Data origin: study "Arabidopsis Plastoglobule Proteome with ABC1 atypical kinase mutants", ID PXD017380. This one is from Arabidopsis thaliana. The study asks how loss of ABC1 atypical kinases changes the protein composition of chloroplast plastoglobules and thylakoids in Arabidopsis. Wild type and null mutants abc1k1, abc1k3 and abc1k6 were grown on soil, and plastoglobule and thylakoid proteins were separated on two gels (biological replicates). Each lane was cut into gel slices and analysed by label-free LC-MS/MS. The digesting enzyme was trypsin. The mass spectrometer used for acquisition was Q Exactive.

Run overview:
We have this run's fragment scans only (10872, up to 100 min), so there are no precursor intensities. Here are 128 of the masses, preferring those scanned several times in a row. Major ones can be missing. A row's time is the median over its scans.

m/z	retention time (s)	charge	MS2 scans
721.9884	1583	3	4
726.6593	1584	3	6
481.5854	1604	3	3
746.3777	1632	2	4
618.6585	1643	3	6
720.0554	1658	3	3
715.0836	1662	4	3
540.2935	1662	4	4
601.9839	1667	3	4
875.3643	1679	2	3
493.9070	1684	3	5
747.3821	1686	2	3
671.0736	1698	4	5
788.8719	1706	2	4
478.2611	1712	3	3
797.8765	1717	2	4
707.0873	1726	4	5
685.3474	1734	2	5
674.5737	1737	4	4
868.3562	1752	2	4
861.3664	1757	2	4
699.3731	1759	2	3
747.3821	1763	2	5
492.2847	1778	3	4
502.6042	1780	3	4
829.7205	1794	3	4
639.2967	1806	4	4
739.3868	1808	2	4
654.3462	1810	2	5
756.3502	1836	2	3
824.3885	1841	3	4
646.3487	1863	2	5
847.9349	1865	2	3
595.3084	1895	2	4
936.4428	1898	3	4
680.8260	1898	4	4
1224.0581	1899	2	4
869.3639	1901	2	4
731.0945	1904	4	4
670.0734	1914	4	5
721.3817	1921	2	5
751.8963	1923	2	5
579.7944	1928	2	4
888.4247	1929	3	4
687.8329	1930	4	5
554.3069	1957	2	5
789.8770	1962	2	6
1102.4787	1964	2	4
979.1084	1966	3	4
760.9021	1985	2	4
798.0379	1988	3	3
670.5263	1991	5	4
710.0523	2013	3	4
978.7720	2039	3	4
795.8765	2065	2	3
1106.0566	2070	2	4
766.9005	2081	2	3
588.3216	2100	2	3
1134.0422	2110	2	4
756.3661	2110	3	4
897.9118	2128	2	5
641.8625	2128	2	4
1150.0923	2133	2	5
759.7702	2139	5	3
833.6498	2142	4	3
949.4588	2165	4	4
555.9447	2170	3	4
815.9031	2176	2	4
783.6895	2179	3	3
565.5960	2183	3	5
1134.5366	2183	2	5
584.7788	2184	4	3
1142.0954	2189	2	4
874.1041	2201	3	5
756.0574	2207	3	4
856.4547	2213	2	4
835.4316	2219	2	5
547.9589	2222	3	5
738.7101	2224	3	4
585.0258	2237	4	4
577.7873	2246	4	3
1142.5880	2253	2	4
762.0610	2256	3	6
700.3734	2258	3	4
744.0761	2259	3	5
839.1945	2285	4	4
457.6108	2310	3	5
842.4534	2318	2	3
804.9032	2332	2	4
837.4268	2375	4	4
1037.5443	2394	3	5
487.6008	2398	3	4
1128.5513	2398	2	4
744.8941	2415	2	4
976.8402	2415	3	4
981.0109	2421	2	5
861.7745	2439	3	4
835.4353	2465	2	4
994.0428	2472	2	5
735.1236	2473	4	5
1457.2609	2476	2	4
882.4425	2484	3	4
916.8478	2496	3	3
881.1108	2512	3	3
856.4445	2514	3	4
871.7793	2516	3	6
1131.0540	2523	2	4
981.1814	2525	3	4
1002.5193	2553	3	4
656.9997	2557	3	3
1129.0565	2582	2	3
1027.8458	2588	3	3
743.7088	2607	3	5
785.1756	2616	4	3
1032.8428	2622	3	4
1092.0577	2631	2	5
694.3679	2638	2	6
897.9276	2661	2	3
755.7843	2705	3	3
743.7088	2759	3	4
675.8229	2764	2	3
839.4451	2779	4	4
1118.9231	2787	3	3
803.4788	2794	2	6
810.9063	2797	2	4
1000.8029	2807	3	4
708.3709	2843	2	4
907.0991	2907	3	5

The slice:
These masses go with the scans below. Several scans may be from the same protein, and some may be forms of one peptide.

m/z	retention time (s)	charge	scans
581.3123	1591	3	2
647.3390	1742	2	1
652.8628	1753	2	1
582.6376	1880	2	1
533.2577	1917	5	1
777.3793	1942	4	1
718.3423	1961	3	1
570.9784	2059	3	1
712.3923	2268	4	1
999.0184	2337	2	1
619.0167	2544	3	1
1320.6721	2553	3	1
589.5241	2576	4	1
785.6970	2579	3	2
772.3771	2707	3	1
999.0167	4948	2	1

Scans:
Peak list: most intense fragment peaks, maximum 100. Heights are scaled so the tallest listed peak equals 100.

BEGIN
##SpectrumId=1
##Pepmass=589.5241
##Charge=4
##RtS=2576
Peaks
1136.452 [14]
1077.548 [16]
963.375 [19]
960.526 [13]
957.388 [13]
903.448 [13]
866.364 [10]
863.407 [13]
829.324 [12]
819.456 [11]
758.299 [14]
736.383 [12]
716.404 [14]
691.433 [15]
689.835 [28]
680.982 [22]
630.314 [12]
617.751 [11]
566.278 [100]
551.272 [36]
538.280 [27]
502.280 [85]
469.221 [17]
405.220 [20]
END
Interpretation: DGVSFEVAQYNPPFTLPFM(ox)R and an aluminium ion in place of three protons (+23.958 Da), position not fixed by the fragments - uncertain
Source protein: Heme-binding-like protein At3g10130, chloroplastic (At3g10130, Q9SR77), if the peptide is right
Peaks accounted for: 469.221 -> y3, 502.280 -> y4-CH4SO, 566.278 -> y4, 716.404 -> y6-CH4SO, 758.299 -> b7, 829.324 -> b8, 957.388 -> b9, 960.526 -> y8-CH4SO

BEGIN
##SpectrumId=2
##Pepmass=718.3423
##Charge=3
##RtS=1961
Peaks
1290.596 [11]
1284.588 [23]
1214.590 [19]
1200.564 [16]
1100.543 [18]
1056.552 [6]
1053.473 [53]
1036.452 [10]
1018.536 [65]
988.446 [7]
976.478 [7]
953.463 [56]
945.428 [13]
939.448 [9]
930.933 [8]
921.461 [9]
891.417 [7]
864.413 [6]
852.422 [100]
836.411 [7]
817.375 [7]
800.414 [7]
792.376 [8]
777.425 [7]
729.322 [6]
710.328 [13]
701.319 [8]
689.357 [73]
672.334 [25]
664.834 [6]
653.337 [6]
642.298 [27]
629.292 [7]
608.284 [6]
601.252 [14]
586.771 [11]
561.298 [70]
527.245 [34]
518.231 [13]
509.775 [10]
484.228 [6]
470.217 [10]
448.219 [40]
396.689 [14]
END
Interpretation: SPVQQHDFNFTYQLESGR - probable
Source protein: Probable protein phosphatase 2C 55 (At4g16580, Q9SUK9)
Peaks accounted for: 396.689 -> b7(2+), 448.219 -> y4, 470.217 -> b8(2+), 518.231 -> b9-H2O(2+), 527.245 -> b9(2+), 561.298 -> y5, 642.298 -> b11-H2O(2+), 672.334 -> y6-NH3, 689.357 -> y6, 792.376 -> b7, 852.422 -> y7, 939.448 -> b8, 953.463 -> y8, 1036.452 -> b9-NH3, 1053.473 -> b9, 1100.543 -> y9, 1200.564 -> b10, 1214.590 -> y10, 1284.588 -> b11-NH3

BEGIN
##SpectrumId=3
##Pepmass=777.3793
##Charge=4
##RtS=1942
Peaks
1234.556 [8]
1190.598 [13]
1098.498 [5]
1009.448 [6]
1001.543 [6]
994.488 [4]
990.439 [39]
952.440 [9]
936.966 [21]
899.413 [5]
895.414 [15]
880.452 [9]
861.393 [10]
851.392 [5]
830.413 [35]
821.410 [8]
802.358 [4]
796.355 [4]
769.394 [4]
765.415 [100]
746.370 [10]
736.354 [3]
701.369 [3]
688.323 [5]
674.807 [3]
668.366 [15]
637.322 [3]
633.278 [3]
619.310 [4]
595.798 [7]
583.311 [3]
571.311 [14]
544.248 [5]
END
Interpretation: STDSNKIDEPFNVEEAETVHVPPPPTEK - probable
Source protein: protein-serine/threonine phosphatase (AT9943_LOCUS18827, A0A7G2F6K7)
Peaks accounted for: 544.248 -> b10(2+), 571.311 -> y5, 619.310 -> int. PPPPTE, 633.278 -> b6, 668.366 -> y6, 674.807 -> b12(2+), 701.369 -> y13(2+), 746.370 -> b7, 765.415 -> y7, 821.410 -> y15-H2O(2+), 830.413 -> y15(2+), 861.393 -> b8, 936.966 -> y17(2+), 990.439 -> b9, 1001.543 -> y9, 1234.556 -> b11

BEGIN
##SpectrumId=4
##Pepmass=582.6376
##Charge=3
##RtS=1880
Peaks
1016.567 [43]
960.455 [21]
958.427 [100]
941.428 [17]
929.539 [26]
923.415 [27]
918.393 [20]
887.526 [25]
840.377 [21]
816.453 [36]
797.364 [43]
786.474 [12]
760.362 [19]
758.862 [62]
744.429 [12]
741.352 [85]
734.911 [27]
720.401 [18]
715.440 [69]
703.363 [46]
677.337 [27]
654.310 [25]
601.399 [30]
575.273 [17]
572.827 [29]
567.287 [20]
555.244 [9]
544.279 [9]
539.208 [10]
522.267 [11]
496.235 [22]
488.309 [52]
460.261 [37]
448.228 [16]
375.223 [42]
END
Interpretation: EEENVKETANLLDIK selected as M+1 - secure
Source protein: Nucleic acid-binding, OB-fold-like protein (F24G16.250, Q9M1X8)
Peaks accounted for: 375.223 -> y3, 488.309 -> y4, 572.827 -> y10(2+), 601.399 -> y5, 677.337 -> b12-NH3(2+), 715.440 -> y6, 734.911 -> y13-H2O(2+), 786.474 -> y7, 840.377 -> b7-H2O, 887.526 -> y8, 941.428 -> b8-H2O, 1016.567 -> y9

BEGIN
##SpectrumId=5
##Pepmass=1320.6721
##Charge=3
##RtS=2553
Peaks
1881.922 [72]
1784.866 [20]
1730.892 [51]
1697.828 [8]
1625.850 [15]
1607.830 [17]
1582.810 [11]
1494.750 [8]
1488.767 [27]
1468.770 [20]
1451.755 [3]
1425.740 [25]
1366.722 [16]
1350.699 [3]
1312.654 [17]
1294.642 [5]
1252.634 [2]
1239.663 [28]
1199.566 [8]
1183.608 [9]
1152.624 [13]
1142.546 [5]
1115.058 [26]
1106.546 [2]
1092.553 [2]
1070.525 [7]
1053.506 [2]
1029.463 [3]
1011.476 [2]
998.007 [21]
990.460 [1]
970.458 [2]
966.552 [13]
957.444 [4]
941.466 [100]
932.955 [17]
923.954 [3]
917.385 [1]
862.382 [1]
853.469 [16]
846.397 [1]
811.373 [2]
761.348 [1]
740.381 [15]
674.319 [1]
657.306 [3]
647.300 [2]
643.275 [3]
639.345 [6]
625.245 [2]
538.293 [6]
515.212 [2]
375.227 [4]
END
Interpretation: unassigned

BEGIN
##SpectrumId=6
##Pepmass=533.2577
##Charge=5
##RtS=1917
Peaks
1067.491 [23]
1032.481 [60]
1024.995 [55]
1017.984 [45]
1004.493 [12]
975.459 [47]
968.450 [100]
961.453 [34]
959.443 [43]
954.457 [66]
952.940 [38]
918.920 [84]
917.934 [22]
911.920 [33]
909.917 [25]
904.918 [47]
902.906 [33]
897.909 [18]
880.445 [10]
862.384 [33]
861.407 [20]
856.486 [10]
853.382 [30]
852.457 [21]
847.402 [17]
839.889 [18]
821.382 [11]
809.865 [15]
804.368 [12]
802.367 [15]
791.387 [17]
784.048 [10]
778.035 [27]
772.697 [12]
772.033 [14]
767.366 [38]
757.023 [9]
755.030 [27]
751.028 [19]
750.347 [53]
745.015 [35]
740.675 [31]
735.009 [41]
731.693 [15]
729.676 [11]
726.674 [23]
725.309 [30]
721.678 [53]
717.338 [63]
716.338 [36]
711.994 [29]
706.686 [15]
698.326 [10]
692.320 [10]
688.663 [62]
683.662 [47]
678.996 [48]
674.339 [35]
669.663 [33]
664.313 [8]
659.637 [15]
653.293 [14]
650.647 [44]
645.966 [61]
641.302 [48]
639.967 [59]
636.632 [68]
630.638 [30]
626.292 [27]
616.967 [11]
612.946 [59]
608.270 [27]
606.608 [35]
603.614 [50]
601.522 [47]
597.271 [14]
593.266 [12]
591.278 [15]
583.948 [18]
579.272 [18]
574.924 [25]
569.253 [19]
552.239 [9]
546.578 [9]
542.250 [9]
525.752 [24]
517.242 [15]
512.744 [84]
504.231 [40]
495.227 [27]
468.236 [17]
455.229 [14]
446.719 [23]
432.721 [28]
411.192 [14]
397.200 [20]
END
Interpretation: no reliable match

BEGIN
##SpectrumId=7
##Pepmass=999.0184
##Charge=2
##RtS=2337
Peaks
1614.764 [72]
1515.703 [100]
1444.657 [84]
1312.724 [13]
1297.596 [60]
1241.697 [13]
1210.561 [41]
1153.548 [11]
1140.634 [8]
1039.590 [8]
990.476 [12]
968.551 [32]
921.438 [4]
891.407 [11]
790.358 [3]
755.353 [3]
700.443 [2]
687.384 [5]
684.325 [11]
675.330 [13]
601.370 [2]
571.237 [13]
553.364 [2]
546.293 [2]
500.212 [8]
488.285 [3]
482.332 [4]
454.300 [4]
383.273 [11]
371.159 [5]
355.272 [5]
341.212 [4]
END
Interpretation: IVAVVAFSGYVTDEEIER - secure
Source protein: Heme-binding-like protein At3g10130, chloroplastic (At3g10130, Q9SR77)
Peaks accounted for: 355.272 -> a4, 383.273 -> b4, 482.332 -> b5, 546.293 -> y4, 553.364 -> b6, 675.330 -> y5, 700.443 -> b7, 790.358 -> y6, 891.407 -> y7, 990.476 -> y8, 1153.548 -> y9, 1210.561 -> y10, 1297.596 -> y11, 1444.657 -> y12, 1515.703 -> y13, 1614.764 -> y14

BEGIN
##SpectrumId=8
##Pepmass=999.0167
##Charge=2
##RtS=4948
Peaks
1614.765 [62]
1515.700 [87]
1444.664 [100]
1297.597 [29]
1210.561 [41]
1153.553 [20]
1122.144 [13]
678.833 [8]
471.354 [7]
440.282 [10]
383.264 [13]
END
The same precursor as scan 7, but 44 min later. Shared peaks include scan 7's b4, y9, y10, y11, y12, y13 and y14.
Interpretation: IVAVVAFSGYVTDEEIER - probable
Source protein: Heme-binding-like protein At3g10130, chloroplastic (At3g10130, Q9SR77)
Peaks accounted for: 383.264 -> b4, 1153.553 -> y9, 1210.561 -> y10, 1297.597 -> y11, 1444.664 -> y12, 1515.700 -> y13, 1614.765 -> y14

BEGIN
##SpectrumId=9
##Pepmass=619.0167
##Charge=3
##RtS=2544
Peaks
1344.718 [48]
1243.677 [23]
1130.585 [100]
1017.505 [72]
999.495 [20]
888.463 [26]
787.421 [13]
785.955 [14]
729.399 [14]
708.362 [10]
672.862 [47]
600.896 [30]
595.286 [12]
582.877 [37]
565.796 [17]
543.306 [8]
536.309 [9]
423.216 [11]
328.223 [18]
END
Interpretation: NGLLITLLETNHLFEK - secure
Source protein: Probable inactive shikimate kinase like 2, chloroplastic (SKL2, O82290)
Peaks accounted for: 328.223 -> int. LIT, 423.216 -> y3, 536.309 -> y4, 565.796 -> y9(2+), 672.862 -> y11(2+), 729.399 -> y12(2+), 785.955 -> y13(2+), 787.421 -> y6, 888.463 -> y7, 999.495 -> y8-H2O, 1017.505 -> y8, 1130.585 -> y9, 1243.677 -> y10, 1344.718 -> y11

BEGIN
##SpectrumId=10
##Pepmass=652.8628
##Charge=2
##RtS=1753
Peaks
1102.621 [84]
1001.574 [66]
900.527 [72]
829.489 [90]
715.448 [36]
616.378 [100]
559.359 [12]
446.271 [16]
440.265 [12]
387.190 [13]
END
Interpretation: TTTTANVGLSLAR - secure
Source protein: Septum site-determining protein minD homolog, chloroplastic (MIND1, Q9MBA2)
Peaks accounted for: 387.190 -> b4-H2O, 446.271 -> y4, 559.359 -> y5, 616.378 -> y6, 715.448 -> y7, 829.489 -> y8, 900.527 -> y9, 1001.574 -> y10, 1102.621 -> y11

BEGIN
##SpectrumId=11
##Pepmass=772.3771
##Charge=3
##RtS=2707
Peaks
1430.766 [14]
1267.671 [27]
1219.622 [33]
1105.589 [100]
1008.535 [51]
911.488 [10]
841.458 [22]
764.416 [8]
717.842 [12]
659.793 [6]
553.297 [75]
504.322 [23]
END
Interpretation: DGVSFEVAQYNPPFTLPFMR - probable
Source protein: Heme-binding-like protein At3g10130, chloroplastic (At3g10130, Q9SR77)
Peaks accounted for: 553.297 -> y9(2+), 764.416 -> y6, 911.488 -> y7, 1008.535 -> y8, 1105.589 -> y9, 1219.622 -> y10

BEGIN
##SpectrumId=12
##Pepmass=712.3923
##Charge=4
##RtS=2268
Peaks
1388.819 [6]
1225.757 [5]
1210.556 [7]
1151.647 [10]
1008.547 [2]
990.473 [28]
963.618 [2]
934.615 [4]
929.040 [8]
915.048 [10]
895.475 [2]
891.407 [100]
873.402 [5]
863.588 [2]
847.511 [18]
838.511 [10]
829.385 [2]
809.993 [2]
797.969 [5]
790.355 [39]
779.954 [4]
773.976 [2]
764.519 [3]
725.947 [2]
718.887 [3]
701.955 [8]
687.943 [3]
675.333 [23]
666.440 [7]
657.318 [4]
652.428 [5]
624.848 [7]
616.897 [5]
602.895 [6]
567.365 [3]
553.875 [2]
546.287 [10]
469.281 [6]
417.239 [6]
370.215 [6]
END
Against scan 7, the neutral mass is about 849.52 Da heavier. Shared peaks include scan 7's y4, y5, y6, y7, y8 and y10.
Interpretation: IQQVPRKIVAVVAFSGYVTDEEIER - secure
Source protein: Heme-binding-like protein At3g10130, chloroplastic (At3g10130, Q9SR77)
Peaks accounted for: 370.215 -> b3, 417.239 -> y3, 469.281 -> b4, 546.287 -> y4, 567.365 -> b10(2+), 616.897 -> b11(2+), 657.318 -> y5-H2O, 666.440 -> b12(2+), 675.333 -> y5, 701.955 -> b13(2+), 790.355 -> y6, 809.993 -> b15-H2O(2+), 838.511 -> b16-H2O(2+), 847.511 -> b16(2+), 873.402 -> y7-H2O, 891.407 -> y7, 929.040 -> b17(2+), 963.618 -> b8, 990.473 -> y8, 1210.556 -> y10

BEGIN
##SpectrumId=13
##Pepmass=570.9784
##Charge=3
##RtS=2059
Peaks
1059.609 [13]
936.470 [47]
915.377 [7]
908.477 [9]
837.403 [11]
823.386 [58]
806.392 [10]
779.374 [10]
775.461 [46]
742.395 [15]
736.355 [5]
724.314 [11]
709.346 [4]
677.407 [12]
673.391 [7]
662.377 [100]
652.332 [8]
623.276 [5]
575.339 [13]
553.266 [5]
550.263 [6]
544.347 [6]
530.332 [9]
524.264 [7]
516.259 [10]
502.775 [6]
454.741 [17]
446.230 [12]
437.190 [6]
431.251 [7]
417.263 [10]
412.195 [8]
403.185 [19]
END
Interpretation: VTWHQGNLLSSDLLK - secure
Source protein: protein-serine/threonine phosphatase (AT9943_LOCUS18827, A0A7G2F6K7)
Peaks accounted for: 403.185 -> b7-H2O(2+), 412.195 -> b7(2+), 437.190 -> int. HQGN, 524.264 -> b4, 575.339 -> y5, 652.332 -> b5, 662.377 -> y6, 709.346 -> b6, 775.461 -> y7, 823.386 -> b7, 908.477 -> a8, 936.470 -> b8, 1059.609 -> y10

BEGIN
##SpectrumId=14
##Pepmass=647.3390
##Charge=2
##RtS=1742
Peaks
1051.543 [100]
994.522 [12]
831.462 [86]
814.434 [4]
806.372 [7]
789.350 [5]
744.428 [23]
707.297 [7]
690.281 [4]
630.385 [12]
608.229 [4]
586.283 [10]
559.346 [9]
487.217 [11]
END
Interpretation: EIGYSNADVVVK - secure
Source protein: Probable inactive shikimate kinase like 2, chloroplastic (SKL2, O82290)
Peaks accounted for: 559.346 -> y5, 630.385 -> y6, 744.428 -> y7, 814.434 -> y8-NH3, 831.462 -> y8, 994.522 -> y9, 1051.543 -> y10

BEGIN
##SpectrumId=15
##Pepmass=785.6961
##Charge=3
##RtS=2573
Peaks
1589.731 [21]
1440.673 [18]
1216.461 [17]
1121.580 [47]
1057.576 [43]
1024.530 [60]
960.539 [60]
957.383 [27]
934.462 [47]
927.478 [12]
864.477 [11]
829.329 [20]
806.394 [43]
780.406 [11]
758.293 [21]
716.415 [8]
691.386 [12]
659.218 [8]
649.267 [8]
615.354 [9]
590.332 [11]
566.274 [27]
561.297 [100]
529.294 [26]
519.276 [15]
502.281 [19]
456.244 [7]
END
Interpretation: DGVSFEVAQYNPPFTLPFM(ox)R with an aluminium ion in place of three protons (+23.958 Da) (unlocalised) - outside chance
Source protein: Heme-binding-like protein At3g10130, chloroplastic (At3g10130, Q9SR77), if the peptide is right
Peaks accounted for: 529.294 -> y9-CH4SO(2+), 561.297 -> y9(2+), 566.274 -> y4, 659.218 -> b6, 758.293 -> b7, 780.406 -> y6, 829.329 -> b8, 927.478 -> y7, 957.383 -> b9, 1024.530 -> y8, 1057.576 -> y9-CH4SO, 1121.580 -> y9

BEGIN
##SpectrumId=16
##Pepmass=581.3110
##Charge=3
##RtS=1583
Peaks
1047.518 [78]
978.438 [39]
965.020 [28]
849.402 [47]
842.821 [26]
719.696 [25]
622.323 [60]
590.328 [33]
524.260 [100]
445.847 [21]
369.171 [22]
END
Interpretation: LNASLPVPKPM(ox)ENSTK - uncertain
Source protein: hypothetical protein (AT9943_LOCUS20739, A0A7G2FBZ2), if the peptide is right
Peaks accounted for: 369.171 -> b4-NH3, 524.260 -> y9(2+), 622.323 -> y11(2+), 1047.518 -> y9

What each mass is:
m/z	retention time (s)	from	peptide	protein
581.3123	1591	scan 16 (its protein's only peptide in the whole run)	LNASLPVPKPM(ox)ENSTK (uncertain)	hypothetical protein (A0A7G2FBZ2), if the peptide is right (rests on one peptide)
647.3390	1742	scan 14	EIGYSNADVVVK	SKL2
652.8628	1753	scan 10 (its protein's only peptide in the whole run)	TTTTANVGLSLAR	MIND1 (rests on one peptide)
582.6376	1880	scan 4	EEENVKETANLLDIK selected as M+1	F24G16.250
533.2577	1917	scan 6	unknown	-
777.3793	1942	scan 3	STDSNKIDEPFNVEEAETVHVPPPPTEK	protein-serine/threonine phosphatase (A0A7G2F6K7)
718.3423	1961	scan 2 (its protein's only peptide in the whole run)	SPVQQHDFNFTYQLESGR	At4g16580 (rests on one peptide)
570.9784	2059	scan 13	VTWHQGNLLSSDLLK	protein-serine/threonine phosphatase (A0A7G2F6K7)
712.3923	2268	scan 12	IQQVPRKIVAVVAFSGYVTDEEIER	At3g10130
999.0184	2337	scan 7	IVAVVAFSGYVTDEEIER	At3g10130
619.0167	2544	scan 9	NGLLITLLETNHLFEK	SKL2
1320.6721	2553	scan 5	unknown	-
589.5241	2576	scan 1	DGVSFEVAQYNPPFTLPFM(ox)R + an aluminium ion in place of three protons (+23.958 Da) (site open) (only a guess)	At3g10130, if the peptide is right
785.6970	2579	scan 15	DGVSFEVAQYNPPFTLPFM(ox)R plus an aluminium ion in place of three protons (+23.958 Da), site not determined (only a guess)	At3g10130, if the peptide is right
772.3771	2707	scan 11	DGVSFEVAQYNPPFTLPFMR	At3g10130
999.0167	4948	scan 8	IVAVVAFSGYVTDEEIER	At3g10130

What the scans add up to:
- Scans 3 and 13: 2 peptides of protein-serine/threonine phosphatase (AT9943_LOCUS18827, A0A7G2F6K7). These scans cover residues 438-465 and 509-523 of its 688 residues.
- Scans 7, 8, 11 and 12: 3 peptides of Heme-binding-like protein At3g10130, chloroplastic (At3g10130, Q9SR77). These scans cover residues 234-258 and 277-296 of its 309 residues. Scans 1 and 15 may belong here too.
- Scans 9 and 14: 2 peptides of Probable inactive shikimate kinase like 2, chloroplastic (SKL2, O82290). These scans cover residues 122-137 and 309-320 of its 387 residues.